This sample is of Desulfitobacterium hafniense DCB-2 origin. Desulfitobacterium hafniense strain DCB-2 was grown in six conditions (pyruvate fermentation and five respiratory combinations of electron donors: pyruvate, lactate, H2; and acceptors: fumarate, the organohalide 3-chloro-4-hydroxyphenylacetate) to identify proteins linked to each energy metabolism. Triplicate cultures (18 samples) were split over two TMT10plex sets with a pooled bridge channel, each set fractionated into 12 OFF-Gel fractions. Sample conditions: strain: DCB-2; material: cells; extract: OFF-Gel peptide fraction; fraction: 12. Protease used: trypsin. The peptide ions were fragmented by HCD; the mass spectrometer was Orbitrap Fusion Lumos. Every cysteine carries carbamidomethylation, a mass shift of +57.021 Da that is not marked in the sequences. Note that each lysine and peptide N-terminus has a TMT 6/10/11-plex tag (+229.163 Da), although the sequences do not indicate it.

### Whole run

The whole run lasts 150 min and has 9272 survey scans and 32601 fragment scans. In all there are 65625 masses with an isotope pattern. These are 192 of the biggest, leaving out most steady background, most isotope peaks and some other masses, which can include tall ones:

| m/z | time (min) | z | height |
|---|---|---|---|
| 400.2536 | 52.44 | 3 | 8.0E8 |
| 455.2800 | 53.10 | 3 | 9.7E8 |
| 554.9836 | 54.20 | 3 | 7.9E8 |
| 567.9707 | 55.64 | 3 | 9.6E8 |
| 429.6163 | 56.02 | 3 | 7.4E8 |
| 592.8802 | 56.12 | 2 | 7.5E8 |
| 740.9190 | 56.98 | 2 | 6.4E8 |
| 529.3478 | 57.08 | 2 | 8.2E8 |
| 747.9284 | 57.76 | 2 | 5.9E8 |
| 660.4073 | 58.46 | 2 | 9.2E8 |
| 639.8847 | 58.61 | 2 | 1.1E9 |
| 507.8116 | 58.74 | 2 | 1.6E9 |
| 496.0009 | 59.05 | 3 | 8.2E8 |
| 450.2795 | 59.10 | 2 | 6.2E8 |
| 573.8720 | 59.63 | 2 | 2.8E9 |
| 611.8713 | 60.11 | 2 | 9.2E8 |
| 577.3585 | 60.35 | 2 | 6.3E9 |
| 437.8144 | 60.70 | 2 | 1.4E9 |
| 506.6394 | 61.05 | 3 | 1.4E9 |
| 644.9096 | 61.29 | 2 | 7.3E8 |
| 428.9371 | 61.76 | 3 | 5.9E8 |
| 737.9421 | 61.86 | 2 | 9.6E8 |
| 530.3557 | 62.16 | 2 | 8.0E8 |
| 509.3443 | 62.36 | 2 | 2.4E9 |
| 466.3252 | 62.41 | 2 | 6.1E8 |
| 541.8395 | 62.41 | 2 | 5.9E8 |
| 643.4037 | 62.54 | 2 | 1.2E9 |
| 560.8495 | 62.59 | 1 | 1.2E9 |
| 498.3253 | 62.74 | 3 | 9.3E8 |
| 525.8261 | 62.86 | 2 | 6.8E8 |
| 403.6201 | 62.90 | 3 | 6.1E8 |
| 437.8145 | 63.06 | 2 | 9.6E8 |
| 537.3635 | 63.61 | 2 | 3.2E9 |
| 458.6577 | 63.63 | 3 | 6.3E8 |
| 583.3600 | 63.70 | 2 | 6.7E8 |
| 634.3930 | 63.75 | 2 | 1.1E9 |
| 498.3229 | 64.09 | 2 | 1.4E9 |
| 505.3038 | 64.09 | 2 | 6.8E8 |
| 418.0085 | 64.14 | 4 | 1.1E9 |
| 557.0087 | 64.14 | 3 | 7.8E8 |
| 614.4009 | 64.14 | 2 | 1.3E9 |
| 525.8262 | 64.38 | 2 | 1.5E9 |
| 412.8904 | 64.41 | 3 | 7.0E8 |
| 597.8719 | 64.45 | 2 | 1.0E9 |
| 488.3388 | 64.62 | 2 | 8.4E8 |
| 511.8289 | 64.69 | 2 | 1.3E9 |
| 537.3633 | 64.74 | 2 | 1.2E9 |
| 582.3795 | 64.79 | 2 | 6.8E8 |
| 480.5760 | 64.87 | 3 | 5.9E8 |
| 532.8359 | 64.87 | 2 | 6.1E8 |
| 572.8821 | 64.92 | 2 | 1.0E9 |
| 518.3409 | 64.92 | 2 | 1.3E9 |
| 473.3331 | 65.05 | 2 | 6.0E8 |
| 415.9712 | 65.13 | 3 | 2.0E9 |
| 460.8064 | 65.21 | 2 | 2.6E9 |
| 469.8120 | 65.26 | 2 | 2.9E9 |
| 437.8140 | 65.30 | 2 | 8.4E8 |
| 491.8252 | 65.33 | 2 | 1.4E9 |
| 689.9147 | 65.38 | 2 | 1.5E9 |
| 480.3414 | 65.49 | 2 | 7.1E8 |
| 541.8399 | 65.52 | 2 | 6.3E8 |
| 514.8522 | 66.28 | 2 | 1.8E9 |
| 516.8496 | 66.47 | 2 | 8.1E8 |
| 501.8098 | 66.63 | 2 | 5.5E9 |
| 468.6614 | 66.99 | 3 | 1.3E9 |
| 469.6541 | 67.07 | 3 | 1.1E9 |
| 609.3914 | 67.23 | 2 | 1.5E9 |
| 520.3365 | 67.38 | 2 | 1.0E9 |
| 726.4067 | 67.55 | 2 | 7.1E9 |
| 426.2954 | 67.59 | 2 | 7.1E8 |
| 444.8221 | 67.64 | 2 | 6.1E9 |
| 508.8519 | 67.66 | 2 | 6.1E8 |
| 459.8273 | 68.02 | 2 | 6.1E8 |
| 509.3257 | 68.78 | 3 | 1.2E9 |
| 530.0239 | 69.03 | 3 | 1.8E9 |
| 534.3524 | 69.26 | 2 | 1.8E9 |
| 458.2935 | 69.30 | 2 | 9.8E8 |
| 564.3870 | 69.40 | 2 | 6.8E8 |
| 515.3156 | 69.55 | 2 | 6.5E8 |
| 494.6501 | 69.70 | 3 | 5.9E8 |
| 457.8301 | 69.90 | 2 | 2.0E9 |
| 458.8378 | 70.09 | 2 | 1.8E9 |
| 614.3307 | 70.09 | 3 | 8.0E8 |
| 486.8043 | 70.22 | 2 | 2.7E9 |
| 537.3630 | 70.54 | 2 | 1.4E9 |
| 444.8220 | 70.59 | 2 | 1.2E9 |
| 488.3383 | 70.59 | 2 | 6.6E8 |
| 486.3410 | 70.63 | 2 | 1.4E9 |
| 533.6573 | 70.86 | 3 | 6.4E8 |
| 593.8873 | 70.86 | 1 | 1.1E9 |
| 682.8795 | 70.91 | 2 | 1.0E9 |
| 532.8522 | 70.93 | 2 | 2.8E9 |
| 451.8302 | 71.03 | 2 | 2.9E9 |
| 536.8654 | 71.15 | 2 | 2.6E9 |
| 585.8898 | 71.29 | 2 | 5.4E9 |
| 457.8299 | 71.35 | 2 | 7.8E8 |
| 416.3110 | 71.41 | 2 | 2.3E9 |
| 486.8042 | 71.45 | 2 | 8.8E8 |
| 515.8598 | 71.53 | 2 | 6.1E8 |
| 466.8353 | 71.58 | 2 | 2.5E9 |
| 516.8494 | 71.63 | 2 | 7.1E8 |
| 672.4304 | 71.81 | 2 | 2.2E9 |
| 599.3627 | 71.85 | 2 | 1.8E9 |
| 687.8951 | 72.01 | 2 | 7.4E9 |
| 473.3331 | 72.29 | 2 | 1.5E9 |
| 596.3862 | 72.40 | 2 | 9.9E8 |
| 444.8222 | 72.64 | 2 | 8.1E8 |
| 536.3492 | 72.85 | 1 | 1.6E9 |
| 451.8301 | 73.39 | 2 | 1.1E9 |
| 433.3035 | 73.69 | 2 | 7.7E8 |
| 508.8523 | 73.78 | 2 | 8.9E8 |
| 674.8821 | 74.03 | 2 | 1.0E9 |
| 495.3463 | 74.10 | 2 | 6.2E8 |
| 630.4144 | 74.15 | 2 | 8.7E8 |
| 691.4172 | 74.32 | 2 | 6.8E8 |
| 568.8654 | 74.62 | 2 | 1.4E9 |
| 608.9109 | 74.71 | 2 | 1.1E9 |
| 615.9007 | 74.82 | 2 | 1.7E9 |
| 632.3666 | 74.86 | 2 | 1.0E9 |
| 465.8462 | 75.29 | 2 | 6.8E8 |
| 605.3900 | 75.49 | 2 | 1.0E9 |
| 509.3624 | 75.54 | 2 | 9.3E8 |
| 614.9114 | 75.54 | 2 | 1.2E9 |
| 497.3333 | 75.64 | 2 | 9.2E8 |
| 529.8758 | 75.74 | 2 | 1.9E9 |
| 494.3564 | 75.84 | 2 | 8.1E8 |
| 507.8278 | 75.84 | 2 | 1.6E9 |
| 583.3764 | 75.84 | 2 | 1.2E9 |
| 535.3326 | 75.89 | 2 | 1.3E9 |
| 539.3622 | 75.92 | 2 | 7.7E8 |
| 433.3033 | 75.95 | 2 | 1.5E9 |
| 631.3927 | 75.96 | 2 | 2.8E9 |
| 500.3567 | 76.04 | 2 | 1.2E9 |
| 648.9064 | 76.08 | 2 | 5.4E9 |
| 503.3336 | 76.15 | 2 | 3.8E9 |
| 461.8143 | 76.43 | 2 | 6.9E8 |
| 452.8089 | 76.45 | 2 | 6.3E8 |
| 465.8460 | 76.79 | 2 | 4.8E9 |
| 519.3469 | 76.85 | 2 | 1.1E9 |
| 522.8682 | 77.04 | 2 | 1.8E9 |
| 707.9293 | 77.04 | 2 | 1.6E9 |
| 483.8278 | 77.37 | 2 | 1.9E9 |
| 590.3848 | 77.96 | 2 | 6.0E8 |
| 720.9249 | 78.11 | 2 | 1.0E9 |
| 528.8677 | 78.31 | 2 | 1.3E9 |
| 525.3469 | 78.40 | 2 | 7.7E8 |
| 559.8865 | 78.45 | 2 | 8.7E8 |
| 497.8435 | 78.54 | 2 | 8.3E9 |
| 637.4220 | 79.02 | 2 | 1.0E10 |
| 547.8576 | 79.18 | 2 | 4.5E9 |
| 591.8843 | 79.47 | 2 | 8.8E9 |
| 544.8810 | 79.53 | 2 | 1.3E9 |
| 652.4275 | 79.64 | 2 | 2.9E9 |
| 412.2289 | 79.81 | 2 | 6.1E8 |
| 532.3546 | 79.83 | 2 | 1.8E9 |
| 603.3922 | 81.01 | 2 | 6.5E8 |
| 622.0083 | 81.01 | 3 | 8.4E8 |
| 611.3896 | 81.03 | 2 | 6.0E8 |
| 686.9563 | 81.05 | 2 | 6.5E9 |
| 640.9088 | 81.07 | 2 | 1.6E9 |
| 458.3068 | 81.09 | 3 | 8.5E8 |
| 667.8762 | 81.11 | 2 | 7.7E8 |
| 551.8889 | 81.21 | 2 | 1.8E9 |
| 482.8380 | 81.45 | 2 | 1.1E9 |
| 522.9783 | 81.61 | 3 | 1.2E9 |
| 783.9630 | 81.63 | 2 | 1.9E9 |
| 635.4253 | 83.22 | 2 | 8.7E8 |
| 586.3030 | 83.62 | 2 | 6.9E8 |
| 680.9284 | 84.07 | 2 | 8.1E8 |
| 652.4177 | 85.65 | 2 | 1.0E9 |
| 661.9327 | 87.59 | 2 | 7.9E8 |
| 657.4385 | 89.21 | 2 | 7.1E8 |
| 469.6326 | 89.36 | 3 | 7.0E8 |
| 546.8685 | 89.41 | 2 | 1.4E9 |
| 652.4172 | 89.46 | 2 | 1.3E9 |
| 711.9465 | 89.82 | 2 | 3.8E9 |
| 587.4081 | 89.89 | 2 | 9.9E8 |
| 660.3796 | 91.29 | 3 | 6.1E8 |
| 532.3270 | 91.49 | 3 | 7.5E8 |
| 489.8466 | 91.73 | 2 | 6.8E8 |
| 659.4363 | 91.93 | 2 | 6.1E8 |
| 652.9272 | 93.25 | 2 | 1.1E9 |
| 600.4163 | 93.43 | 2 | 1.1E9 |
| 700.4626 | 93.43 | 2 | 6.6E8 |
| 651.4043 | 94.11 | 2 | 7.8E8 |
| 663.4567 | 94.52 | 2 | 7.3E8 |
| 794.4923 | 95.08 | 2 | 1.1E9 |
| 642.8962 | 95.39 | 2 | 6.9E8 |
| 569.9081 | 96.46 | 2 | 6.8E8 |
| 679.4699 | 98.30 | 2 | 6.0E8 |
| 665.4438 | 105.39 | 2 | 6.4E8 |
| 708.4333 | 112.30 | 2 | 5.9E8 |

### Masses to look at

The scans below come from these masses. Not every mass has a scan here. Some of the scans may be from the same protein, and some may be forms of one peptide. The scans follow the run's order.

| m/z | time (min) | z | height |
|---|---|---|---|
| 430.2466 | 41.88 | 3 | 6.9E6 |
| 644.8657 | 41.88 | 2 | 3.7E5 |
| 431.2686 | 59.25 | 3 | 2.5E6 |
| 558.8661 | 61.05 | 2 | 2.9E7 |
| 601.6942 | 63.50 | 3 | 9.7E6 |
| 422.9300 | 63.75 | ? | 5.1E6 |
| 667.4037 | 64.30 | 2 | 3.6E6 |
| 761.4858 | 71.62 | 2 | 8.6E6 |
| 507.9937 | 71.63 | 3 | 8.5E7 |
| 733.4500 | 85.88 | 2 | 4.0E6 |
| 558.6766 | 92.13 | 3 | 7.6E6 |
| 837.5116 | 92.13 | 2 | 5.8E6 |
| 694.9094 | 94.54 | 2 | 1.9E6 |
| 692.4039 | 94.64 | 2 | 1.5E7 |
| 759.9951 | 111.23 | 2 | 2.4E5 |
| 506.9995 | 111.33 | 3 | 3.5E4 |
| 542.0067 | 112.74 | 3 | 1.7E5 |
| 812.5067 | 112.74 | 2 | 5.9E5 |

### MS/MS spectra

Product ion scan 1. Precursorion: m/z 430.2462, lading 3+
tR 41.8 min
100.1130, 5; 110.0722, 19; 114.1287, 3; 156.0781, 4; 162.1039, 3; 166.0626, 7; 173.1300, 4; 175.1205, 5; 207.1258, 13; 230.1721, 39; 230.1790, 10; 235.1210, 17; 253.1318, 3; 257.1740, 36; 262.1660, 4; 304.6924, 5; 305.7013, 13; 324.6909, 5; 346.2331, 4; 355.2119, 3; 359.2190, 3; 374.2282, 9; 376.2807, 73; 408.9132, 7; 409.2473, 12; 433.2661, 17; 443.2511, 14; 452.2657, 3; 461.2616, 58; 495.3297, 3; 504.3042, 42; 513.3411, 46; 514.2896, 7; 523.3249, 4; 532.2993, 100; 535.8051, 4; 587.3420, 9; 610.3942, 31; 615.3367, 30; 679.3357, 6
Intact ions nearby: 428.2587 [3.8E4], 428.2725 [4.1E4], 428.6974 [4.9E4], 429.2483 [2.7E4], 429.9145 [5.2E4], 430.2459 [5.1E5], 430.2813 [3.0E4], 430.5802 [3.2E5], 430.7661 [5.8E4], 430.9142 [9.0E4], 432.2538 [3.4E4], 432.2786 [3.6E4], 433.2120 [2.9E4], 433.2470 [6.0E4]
Best hit: GSSAM[Oxidation]PHK
Certainty: 0.99
Alternative assignments: none close
Source protein: Adenylosuccinate lyase (Dhaf_4928, B8G0I6)
Fragment ions: imm H (110.0722) | PH-CO internal (207.1258) | tag ion (230.1721) | PH internal (235.1210) | y_2++ (257.1740) | y_3++ (305.7013) | a_2+ (346.2331) | b_2+ (374.2282) | y_1+ (376.2807) | precursor-CH4SO+++ (408.9132) | a_3+ (433.2661) | b_3-H2O+ (443.2511) | b_3+ (461.2616) | y_2-H2O+ (495.3297) | a_4+ (504.3042) | y_2+ (513.3411) | b_4-H2O+ (514.2896) | b_4+ (532.2993) | y_3+ (610.3942) | b_5-CH4SO+ (615.3367) | b_5+ (679.3357)

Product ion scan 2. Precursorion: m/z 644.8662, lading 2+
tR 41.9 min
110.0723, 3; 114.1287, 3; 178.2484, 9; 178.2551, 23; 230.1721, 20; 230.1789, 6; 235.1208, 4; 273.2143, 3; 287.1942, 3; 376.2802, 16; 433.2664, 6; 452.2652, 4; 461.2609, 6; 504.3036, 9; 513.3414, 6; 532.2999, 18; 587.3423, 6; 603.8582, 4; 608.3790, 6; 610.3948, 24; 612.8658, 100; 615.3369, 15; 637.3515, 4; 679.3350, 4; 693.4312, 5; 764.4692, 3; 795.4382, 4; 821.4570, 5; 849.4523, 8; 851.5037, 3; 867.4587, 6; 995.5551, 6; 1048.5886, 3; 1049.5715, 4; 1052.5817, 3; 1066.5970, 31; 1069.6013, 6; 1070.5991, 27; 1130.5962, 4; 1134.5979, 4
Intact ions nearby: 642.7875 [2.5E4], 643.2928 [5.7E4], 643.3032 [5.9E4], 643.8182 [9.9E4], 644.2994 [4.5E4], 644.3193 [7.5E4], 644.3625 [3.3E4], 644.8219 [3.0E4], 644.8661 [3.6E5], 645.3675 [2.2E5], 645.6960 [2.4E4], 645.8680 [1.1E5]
The same neutral mass as scan 1, at another charge and at about the same time. Recurring here: that scan's b_3+, b_4+, b_5+, y_1+, y_2+ and y_3+.
Best hit: GSSAM[Oxidation]PHK
Certainty: 0.99
Alternative assignments: none close
Source protein: Adenylosuccinate lyase (Dhaf_4928, B8G0I6)
Fragment ions: imm H (110.0723) | tag ion (230.1721) | b_1+ (287.1942) | y_1+ (376.2802) | a_3+ (433.2664) | b_3+ (461.2609) | a_4+ (504.3036) | y_2+ (513.3414) | b_4+ (532.2999) | y_3+ (610.3948) | precursor-CH4SO++ (612.8658) | b_5-CH4SO+ (615.3369) | b_5+ (679.3350) | y_4-CH4SO+ (693.4312) | y_5-CH4SO+ (764.4692) | b_7-CH4SO+ (849.4523) | y_6-CH4SO+ (851.5037)

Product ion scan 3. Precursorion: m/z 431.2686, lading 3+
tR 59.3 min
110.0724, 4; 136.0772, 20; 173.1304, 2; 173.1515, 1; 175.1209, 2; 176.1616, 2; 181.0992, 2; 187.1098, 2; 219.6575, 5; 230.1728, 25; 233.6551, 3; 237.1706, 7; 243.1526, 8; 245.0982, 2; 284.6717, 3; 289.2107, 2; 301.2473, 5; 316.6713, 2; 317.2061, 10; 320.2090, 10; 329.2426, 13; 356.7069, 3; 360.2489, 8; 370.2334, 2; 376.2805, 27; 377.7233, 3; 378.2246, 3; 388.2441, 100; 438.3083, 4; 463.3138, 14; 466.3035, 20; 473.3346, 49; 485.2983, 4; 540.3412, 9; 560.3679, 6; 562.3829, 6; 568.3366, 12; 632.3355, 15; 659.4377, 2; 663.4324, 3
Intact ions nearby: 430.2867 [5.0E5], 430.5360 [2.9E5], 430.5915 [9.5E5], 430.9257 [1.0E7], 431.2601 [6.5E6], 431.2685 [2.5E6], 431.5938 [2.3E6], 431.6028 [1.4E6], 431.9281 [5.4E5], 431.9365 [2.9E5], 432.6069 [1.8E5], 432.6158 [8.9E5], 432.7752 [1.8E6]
Best hit: VHYTVSK
Certainty: 0.99
Alternative assignments: none close
Source protein: aminodeoxychorismate synthase (Dhaf_4443, B8FVP6)
Fragment ions: imm H (110.0724) | imm Y (136.0772) | tag ion (230.1728) | b_2++ (233.6551) | a_1+ (301.2473) | b_1+ (329.2426) | b_4-H2O++ (356.7069) | y_1+ (376.2805) | a_2+ (438.3083) | y_2+ (463.3138) | b_2+ (466.3035) | y_3+ (562.3829) | y_4+ (663.4324)

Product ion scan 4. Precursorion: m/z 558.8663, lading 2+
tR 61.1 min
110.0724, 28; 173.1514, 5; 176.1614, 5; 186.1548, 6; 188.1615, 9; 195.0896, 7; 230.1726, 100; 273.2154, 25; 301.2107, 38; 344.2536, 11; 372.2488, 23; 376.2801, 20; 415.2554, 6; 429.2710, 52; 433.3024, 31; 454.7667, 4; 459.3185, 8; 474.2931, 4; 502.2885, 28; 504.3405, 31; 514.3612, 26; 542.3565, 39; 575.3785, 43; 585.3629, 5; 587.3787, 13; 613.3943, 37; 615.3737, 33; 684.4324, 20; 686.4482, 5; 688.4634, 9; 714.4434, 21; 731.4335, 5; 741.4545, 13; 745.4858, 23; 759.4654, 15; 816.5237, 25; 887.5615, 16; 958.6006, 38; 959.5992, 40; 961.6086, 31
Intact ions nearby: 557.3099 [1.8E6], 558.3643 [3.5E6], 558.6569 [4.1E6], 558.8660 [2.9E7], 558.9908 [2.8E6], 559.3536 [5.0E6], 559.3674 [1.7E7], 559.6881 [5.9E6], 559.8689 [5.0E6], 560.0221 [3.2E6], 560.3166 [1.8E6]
Best hit: AAGIAAGK
Certainty: 0.99
Alternative assignments: none close
Source protein: Transposase (Dhaf_1931, B8FR56)
Fragment ions: tag ion (230.1726) | a_1+ (273.2154) | b_1+ (301.2107) | a_2+ (344.2536) | b_2+ (372.2488) | y_1+ (376.2801) | b_3+ (429.2710) | y_2+ (433.3024) | y_3+ (504.3405) | a_4+ (514.3612) | b_4+ (542.3565) | y_4+ (575.3785) | b_5+ (613.3943) | b_6+ (684.4324) | y_5+ (688.4634) | b_7+ (741.4545) | y_6+ (745.4858) | y_7+ (816.5237)

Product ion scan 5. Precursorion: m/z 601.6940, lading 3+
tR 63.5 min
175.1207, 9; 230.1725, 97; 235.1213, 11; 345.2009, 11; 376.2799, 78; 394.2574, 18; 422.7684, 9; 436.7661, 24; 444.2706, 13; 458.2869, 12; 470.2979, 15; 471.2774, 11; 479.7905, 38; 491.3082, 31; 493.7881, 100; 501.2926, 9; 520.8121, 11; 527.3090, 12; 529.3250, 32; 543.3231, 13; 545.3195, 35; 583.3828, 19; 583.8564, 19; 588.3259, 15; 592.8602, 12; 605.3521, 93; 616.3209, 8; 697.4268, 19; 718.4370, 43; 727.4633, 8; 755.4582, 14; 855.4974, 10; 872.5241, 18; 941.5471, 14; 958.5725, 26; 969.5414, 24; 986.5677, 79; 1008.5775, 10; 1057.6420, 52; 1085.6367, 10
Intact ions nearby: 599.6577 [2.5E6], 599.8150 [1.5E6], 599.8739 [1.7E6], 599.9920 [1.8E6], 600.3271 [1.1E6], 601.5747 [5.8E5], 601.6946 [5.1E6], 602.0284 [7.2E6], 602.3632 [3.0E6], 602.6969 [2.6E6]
Best hit: RTLNTGNVINDK
Certainty: 0.99
Alternative assignments: none close
Source protein: Cupin 2 conserved barrel domain protein (Dhaf_4683, B8FXS9)
Fragment ions: tag ion (230.1725) | y_1+ (376.2799) | b_6++ (436.7661) | b_2-NH3+ (470.2979) | y_2+ (491.3082) | b_7++ (493.7881) | b_8++ (543.3231) | y_8++ (545.3195) | b_3-NH3+ (583.3828) | y_3-NH3+ (588.3259) | y_3+ (605.3521) | b_4-NH3+ (697.4268) | y_4+ (718.4370) | b_6-NH3+ (855.4974) | b_6+ (872.5241) | a_7+ (958.5725) | b_7-NH3+ (969.5414) | b_7+ (986.5677) | a_8+ (1057.6420) | b_8+ (1085.6367)

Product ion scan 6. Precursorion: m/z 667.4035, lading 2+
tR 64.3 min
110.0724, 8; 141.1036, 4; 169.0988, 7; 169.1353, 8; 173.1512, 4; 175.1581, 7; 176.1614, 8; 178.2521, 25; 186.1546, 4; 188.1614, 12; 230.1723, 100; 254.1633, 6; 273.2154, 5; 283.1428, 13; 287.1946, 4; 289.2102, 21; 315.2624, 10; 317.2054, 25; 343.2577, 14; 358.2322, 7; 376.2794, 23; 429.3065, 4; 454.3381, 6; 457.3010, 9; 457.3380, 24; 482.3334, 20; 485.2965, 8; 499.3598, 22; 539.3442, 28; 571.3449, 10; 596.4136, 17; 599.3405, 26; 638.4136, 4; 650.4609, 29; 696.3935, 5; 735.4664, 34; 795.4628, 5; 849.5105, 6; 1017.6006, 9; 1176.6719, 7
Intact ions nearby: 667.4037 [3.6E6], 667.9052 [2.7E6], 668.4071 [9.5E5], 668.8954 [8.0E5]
Best hit: SPANPVYK
Certainty: 0.99
Alternative assignments: none close
Source protein: Trimethylamine-N-oxide reductase (Cytochrome c) (Dhaf_1279, B8G217)
Fragment ions: tag ion (230.1723) | PAN internal (283.1428) | a_1+ (289.2102) | b_1+ (317.2054) | y_1+ (376.2794) | a_3+ (457.3010) | b_3+ (485.2965) | y_2+ (539.3442) | a_4+ (571.3449) | b_4+ (599.3405) | y_3+ (638.4136) | b_5+ (696.3935) | y_4+ (735.4664) | b_6+ (795.4628) | y_5+ (849.5105) | y_7+ (1017.6006)

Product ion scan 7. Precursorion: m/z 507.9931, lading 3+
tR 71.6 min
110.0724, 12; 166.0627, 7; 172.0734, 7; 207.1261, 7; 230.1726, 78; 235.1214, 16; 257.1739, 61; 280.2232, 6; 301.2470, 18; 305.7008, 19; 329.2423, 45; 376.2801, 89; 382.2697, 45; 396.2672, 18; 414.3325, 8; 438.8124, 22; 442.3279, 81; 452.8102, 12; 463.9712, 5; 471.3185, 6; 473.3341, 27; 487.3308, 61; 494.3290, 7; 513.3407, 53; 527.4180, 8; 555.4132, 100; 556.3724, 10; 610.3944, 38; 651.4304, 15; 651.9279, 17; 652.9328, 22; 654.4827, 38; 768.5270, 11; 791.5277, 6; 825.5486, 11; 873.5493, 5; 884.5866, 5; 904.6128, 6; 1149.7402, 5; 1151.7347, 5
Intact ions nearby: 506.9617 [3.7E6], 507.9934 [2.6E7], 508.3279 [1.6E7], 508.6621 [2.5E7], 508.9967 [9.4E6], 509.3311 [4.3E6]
Best hit: VILVNGSPHK
Certainty: 0.99
Alternative assignments: none close
Source protein: NADPH-dependent FMN reductase (Dhaf_2588, B8FVA6)
Fragment ions: imm H (110.0724) | NG internal (172.0734) | PH-CO internal (207.1261) | tag ion (230.1726) | PH internal (235.1214) | y_2++ (257.1739) | a_1+ (301.2470) | y_3++ (305.7008) | b_1+ (329.2423) | y_1+ (376.2801) | a_2+ (414.3325) | b_2+ (442.3279) | y_2+ (513.3407) | a_3+ (527.4180) | b_3+ (555.4132) | y_3+ (610.3944) | b_4+ (654.4827) | b_5+ (768.5270) | b_6+ (825.5486)

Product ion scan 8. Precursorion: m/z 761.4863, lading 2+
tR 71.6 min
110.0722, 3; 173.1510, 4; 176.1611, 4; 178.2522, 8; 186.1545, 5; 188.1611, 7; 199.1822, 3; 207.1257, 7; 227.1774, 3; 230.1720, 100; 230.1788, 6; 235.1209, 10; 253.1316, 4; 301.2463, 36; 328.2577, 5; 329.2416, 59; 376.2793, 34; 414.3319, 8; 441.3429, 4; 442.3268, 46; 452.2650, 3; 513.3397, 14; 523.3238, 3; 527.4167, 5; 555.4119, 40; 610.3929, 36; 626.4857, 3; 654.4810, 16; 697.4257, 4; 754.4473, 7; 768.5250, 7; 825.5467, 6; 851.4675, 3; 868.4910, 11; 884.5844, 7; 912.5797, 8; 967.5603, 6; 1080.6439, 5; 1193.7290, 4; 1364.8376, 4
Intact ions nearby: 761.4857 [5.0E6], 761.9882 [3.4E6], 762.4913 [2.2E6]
Same neutral mass as scan 7, at another charge and at about the same time. The peaks in common include scan 7's b_2+, b_3+, b_4+, b_5+, b_6+, y_1+, y_2+ and y_3+.
Best hit: VILVNGSPHK
Certainty: 0.99
Alternative assignments: none close
Source protein: NADPH-dependent FMN reductase (Dhaf_2588, B8FVA6)
Fragment ions: imm H (110.0722) | IL-CO internal (199.1822) | PH-CO internal (207.1257) | IL internal (227.1774) | tag ion (230.1720) | PH internal (235.1209) | a_1+ (301.2463) | b_1+ (329.2416) | y_1+ (376.2793) | a_2+ (414.3319) | b_2+ (442.3268) | y_2+ (513.3397) | a_3+ (527.4167) | b_3+ (555.4119) | y_3+ (610.3929) | a_4+ (626.4857) | b_4+ (654.4810) | y_4+ (697.4257) | y_5+ (754.4473) | b_5+ (768.5250) | b_6+ (825.5467) | y_6-NH3+ (851.4675) | y_6+ (868.4910) | a_7+ (884.5844) | b_7+ (912.5797) | y_7+ (967.5603) | y_8+ (1080.6439) | y_9+ (1193.7290)

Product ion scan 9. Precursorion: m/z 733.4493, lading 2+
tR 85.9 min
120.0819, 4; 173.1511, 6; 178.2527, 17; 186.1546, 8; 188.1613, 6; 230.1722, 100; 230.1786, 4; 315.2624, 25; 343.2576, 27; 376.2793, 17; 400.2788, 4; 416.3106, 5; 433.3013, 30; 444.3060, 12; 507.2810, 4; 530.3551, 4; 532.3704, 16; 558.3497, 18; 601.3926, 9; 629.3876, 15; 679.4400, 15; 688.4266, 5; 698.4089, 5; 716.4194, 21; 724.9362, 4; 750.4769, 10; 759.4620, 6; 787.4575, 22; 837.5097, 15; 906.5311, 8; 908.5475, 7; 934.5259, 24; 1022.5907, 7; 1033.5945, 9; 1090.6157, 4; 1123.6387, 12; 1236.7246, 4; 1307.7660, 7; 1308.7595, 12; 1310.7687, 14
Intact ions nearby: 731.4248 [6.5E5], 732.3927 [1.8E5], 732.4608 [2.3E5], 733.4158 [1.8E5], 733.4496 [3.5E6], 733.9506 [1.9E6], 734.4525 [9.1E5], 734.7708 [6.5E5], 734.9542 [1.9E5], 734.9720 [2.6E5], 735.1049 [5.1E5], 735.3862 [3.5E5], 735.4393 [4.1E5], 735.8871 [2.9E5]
Best hit: LTNASAFVGK
Certainty: 0.99
Alternative assignments: none close
Source protein: DegV family protein (Dhaf_2314, B8FTB1)
Fragment ions: imm F (120.0819) | tag ion (230.1722) | a_1+ (315.2624) | b_1+ (343.2576) | y_1+ (376.2793) | a_2+ (416.3106) | y_2+ (433.3013) | b_2+ (444.3060) | a_3+ (530.3551) | y_3+ (532.3704) | b_3+ (558.3497) | a_4+ (601.3926) | b_4+ (629.3876) | y_4+ (679.4400) | a_5+ (688.4266) | b_5-H2O+ (698.4089) | b_5+ (716.4194) | precursor-NH3++ (724.9362) | y_5+ (750.4769) | a_6+ (759.4620) | b_6+ (787.4575) | y_6+ (837.5097) | a_7+ (906.5311) | y_7+ (908.5475) | b_7+ (934.5259) | y_8+ (1022.5907) | b_8+ (1033.5945) | b_9+ (1090.6157) | y_9+ (1123.6387)

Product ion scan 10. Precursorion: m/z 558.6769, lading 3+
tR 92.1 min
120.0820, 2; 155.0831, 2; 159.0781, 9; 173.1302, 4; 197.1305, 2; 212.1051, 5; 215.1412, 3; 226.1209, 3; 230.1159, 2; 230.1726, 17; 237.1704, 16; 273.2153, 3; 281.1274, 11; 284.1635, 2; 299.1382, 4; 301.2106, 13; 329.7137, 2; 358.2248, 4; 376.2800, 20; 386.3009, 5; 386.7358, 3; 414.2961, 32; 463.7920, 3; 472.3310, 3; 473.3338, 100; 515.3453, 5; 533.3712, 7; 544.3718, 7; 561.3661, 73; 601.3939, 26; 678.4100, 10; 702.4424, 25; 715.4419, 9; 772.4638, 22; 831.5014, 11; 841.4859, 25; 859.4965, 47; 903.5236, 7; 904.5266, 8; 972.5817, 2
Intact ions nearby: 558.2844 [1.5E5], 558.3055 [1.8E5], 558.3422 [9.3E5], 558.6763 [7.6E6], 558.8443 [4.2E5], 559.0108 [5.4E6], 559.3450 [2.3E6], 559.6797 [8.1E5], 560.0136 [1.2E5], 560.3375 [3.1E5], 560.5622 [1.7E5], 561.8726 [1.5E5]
Best hit: AIFPGGSITGAPK
Certainty: 0.99
Alternative assignments: none close
Source protein: aminodeoxychorismate synthase (Dhaf_4443, B8FVP6)
Fragment ions: imm F (120.0820) | PG internal (155.0831) | TG internal (159.0781) | IT-H2O internal (197.1305) | PGG internal (212.1051) | IT internal (215.1412) | GAP internal (226.1209) | TGA internal (230.1159) | tag ion (230.1726) | y_2++ (237.1704) | a_1+ (273.2153) | PGGS internal (299.1382) | b_1+ (301.2106) | y_1+ (376.2800) | a_2+ (386.3009) | b_2+ (414.2961) | y_2+ (473.3338) | a_3+ (533.3712) | y_3+ (544.3718) | b_3+ (561.3661) | y_4+ (601.3939) | y_12-H2O++ (678.4100) | y_5+ (702.4424) | b_5+ (715.4419) | b_6+ (772.4638) | a_7+ (831.5014) | b_7-H2O+ (841.4859) | b_7+ (859.4965) | b_8+ (972.5817)

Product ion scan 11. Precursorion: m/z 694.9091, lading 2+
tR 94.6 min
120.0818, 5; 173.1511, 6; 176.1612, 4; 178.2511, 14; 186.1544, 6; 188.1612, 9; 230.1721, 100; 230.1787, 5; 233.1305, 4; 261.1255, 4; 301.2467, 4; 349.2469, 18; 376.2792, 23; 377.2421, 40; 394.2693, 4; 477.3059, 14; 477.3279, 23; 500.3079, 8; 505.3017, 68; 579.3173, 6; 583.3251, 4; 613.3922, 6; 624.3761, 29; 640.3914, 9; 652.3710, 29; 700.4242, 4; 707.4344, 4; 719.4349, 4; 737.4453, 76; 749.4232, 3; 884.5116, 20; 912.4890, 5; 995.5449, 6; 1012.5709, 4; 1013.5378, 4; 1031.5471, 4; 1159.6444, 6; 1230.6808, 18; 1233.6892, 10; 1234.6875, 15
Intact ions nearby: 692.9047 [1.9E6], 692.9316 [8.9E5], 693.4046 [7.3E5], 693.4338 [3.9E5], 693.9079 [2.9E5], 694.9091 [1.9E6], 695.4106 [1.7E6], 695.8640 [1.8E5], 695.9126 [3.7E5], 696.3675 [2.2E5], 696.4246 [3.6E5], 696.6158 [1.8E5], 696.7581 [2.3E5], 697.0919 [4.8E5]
Best hit: FQFPYTK
Certainty: 0.99
Alternative assignments: none close
Source protein: aminodeoxychorismate synthase (Dhaf_4443, B8FVP6)
Fragment ions: imm F (120.0818) | tag ion (230.1721) | PY-CO internal (233.1305) | PY internal (261.1255) | a_1+ (349.2469) | y_1+ (376.2792) | b_1+ (377.2421) | a_2+ (477.3059) | y_2+ (477.3279) | b_2+ (505.3017) | a_3+ (624.3761) | y_3+ (640.3914) | b_3+ (652.3710) | y_4-H2O+ (719.4349) | y_4+ (737.4453) | b_4+ (749.4232) | y_5+ (884.5116) | b_5+ (912.4890) | y_6-NH3+ (995.5449) | y_6+ (1012.5709) | b_6+ (1013.5378)

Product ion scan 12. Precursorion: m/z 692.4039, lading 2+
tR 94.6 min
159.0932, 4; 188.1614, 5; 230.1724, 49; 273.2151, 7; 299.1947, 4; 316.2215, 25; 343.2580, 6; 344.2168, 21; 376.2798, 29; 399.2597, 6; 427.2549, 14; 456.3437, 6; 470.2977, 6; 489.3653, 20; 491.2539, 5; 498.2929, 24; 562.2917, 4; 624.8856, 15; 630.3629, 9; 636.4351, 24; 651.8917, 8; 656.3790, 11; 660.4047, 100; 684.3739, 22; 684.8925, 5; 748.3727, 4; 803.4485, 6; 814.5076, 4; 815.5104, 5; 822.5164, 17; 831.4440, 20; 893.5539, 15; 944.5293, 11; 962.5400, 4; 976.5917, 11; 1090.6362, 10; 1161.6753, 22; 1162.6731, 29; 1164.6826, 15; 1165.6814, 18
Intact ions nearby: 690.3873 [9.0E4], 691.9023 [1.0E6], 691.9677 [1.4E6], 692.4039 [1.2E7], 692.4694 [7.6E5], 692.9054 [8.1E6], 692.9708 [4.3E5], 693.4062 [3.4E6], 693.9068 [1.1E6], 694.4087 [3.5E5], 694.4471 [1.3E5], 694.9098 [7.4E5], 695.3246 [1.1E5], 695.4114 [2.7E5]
Best hit: NM[Oxidation]AWFLK
Certainty: 0.99
Alternative assignments: none close
Source protein: NADPH-dependent FMN reductase (Dhaf_2588, B8FVA6)
Fragment ions: imm W (159.0932) | tag ion (230.1724) | a_1+ (316.2215) | b_1+ (344.2168) | y_1+ (376.2798) | b_2-CH4SO+ (427.2549) | y_2+ (489.3653) | b_2+ (491.2539) | b_3-CH4SO+ (498.2929) | b_3+ (562.2917) | y_3+ (636.4351) | precursor-CH4SO++ (660.4047) | b_4-CH4SO+ (684.3739) | b_4+ (748.3727) | y_4+ (822.5164) | b_5-CH4SO+ (831.4440) | y_5+ (893.5539) | b_6-CH4SO+ (944.5293) | y_6-CH4SO+ (976.5917)

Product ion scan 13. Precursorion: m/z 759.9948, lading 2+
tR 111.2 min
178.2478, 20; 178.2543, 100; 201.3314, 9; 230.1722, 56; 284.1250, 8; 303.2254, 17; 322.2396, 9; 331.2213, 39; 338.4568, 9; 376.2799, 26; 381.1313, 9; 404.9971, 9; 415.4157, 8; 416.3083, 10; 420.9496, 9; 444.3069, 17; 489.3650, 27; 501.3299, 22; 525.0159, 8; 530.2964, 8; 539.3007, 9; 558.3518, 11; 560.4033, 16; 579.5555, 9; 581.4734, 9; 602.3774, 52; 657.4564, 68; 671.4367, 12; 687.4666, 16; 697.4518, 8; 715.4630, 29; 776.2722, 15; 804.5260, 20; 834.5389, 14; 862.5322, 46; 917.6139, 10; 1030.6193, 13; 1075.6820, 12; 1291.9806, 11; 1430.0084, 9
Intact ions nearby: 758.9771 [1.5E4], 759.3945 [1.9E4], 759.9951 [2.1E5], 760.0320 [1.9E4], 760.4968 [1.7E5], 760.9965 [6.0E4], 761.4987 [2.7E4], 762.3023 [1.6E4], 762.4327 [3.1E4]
Best hit: TLGTIFPALK
Certainty: 0.99
Alternative assignments: none close
Source protein: DEAD_2 domain protein (Dhaf_2947, B8FYP7)
Fragment ions: tag ion (230.1722) | a_1+ (303.2254) | b_1+ (331.2213) | y_1+ (376.2799) | a_2+ (416.3083) | b_2+ (444.3069) | y_2+ (489.3650) | b_3+ (501.3299) | y_3+ (560.4033) | b_4+ (602.3774) | y_4+ (657.4564) | a_5+ (687.4666) | b_5-H2O+ (697.4518) | b_5+ (715.4630) | y_5+ (804.5260) | a_6+ (834.5389) | b_6+ (862.5322) | y_6+ (917.6139) | b_8+ (1030.6193) | y_8+ (1075.6820)

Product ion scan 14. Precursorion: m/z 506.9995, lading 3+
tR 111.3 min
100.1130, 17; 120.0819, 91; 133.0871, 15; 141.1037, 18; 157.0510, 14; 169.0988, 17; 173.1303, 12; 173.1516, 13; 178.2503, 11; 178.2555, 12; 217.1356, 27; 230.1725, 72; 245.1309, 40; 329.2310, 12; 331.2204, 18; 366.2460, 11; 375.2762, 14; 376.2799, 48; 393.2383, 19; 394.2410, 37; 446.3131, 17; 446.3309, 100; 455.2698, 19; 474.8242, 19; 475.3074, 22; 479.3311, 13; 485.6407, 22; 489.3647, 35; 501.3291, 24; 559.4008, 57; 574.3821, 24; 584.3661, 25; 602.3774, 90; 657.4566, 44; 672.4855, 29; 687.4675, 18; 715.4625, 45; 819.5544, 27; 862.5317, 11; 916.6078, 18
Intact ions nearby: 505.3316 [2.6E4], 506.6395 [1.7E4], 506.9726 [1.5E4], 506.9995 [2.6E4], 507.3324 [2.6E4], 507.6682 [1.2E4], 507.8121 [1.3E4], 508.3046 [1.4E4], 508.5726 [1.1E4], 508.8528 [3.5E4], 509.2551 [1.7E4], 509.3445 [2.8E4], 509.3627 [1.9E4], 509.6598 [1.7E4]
The same neutral mass as scan 13, at another charge and at about the same time. Recurring here: that scan's b_1+, b_3+, b_4+, b_5+, b_6+, y_1+, y_2+ and y_4+.
Best hit: TLGTIFPALK
Certainty: 0.99
Alternative assignments: none close
Source protein: DEAD_2 domain protein (Dhaf_2947, B8FYP7)
Fragment ions: imm F (120.0819) | tag ion (230.1725) | y_4++ (329.2310) | b_1+ (331.2204) | y_1+ (376.2799) | y_2+ (489.3647) | b_3+ (501.3291) | a_4+ (574.3821) | b_4-H2O+ (584.3661) | b_4+ (602.3774) | y_4+ (657.4566) | a_5+ (687.4675) | b_5+ (715.4625) | b_6+ (862.5317)

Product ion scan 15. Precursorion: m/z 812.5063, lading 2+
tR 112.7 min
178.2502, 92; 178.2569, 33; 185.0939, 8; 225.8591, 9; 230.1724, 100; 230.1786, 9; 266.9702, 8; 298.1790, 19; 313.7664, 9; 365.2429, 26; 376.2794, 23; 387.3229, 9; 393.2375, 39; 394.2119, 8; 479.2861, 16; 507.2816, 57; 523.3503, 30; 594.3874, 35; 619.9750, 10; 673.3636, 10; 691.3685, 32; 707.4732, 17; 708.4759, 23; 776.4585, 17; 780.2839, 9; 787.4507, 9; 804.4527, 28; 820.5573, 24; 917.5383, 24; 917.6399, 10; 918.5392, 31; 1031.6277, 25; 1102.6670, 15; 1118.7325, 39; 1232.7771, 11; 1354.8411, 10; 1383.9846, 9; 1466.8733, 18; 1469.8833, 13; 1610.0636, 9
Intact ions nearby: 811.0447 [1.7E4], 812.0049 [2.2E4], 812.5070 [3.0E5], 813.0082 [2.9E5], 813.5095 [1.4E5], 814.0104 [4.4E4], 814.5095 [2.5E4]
Best hit: YNPSIILAFK
Certainty: 0.99
Alternative assignments: none close
Source protein: Transcriptional regulator, XRE family (Dhaf_0094, B8FY58)
Fragment ions: tag ion (230.1724) | PSI internal (298.1790) | a_1+ (365.2429) | y_1+ (376.2794) | b_1+ (393.2375) | a_2+ (479.2861) | b_2+ (507.2816) | y_2+ (523.3503) | y_3+ (594.3874) | b_4-H2O+ (673.3636) | b_4+ (691.3685) | y_4+ (707.4732) | a_5+ (776.4585) | b_5+ (804.4527) | y_5+ (820.5573) | b_6+ (917.5383)

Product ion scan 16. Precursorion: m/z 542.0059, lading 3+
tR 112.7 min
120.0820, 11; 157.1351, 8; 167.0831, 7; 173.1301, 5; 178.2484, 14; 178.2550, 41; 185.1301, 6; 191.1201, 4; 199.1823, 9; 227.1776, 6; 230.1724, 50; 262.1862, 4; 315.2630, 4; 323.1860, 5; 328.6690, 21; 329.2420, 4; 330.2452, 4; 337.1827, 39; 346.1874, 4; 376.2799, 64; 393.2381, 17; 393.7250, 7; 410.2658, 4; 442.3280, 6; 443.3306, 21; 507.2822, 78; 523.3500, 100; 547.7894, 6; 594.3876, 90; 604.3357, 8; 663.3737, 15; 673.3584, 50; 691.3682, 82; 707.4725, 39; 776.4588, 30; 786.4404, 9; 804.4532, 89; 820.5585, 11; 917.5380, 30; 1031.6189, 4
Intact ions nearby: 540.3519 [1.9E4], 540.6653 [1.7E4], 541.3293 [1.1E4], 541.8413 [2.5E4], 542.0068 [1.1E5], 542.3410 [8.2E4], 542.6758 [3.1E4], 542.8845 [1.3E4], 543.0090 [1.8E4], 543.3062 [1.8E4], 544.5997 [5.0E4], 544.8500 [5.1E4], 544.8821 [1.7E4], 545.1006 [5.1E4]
The same neutral mass as scan 15, in a different charge state and at about the same time. Recurring here: scan 15's b_4+, b_5+, b_6+, y_1+, y_2+, y_3+, y_4+ and y_5+.
Best hit: YNPSIILAFK
Certainty: 0.99
Alternative assignments: none close
Source protein: Transcriptional regulator, XRE family (Dhaf_0094, B8FY58)
Fragment ions: imm F (120.0820) | LA-CO internal (157.1351) | LA internal (185.1301) | II-CO internal (199.1823) | II internal (227.1776) | tag ion (230.1724) | y_1+ (376.2799) | b_1+ (393.2381) | b_2+ (507.2822) | y_2+ (523.3500) | y_3+ (594.3876) | b_3+ (604.3357) | a_4+ (663.3737) | b_4-H2O+ (673.3584) | b_4+ (691.3682) | y_4+ (707.4725) | a_5+ (776.4588) | b_5-H2O+ (786.4404) | b_5+ (804.4532) | y_5+ (820.5585) | b_6+ (917.5380)

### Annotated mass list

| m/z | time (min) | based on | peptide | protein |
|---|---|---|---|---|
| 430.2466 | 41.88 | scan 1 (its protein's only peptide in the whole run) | GSSAM[Oxidation]PHK | Adenylosuccinate lyase (B8G0I6) (rests on one peptide) |
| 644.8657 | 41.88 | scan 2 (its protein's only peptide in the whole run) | GSSAM[Oxidation]PHK | Adenylosuccinate lyase (B8G0I6) (rests on one peptide) |
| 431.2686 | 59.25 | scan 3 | VHYTVSK | aminodeoxychorismate synthase (B8FVP6) |
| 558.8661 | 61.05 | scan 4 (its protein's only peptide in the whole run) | AAGIAAGK | Transposase (B8FR56) (rests on one peptide) |
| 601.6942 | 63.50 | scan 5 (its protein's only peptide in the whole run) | RTLNTGNVINDK | Cupin 2 conserved barrel domain protein (B8FXS9) (rests on one peptide) |
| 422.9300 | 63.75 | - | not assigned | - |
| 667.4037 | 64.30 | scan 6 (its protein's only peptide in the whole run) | SPANPVYK | Trimethylamine-N-oxide reductase (Cytochrome c) (B8G217) (rests on one peptide) |
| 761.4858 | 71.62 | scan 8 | VILVNGSPHK | NADPH-dependent FMN reductase (B8FVA6) |
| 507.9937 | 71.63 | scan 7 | VILVNGSPHK | NADPH-dependent FMN reductase (B8FVA6) |
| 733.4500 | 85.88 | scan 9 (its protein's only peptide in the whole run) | LTNASAFVGK | DegV family protein (B8FTB1) (rests on one peptide) |
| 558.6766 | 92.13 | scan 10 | AIFPGGSITGAPK | aminodeoxychorismate synthase (B8FVP6) |
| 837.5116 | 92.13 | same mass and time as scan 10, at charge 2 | AIFPGGSITGAPK | aminodeoxychorismate synthase (B8FVP6) |
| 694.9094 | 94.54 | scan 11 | FQFPYTK | aminodeoxychorismate synthase (B8FVP6) |
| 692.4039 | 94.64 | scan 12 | NM[Oxidation]AWFLK | NADPH-dependent FMN reductase (B8FVA6) |
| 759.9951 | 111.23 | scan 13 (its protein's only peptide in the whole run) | TLGTIFPALK | DEAD_2 domain protein (B8FYP7) (rests on one peptide) |
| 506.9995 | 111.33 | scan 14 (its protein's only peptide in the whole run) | TLGTIFPALK | DEAD_2 domain protein (B8FYP7) (rests on one peptide) |
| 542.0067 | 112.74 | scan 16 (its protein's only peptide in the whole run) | YNPSIILAFK | Transcriptional regulator, XRE family (B8FY58) (rests on one peptide) |
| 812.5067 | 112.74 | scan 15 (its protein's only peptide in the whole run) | YNPSIILAFK | Transcriptional regulator, XRE family (B8FY58) (rests on one peptide) |

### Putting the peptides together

- Scans 3, 10 and 11: 3 peptides of aminodeoxychorismate synthase (Dhaf_4443, B8FVP6). These scans cover residues 447-453, 481-487 and 624-636 of its 721 residues.
- Scans 7, 8 and 12: 2 peptides of NADPH-dependent FMN reductase (Dhaf_2588, B8FVA6). These scans cover residues 3-12 and 179-185 of its 210 residues.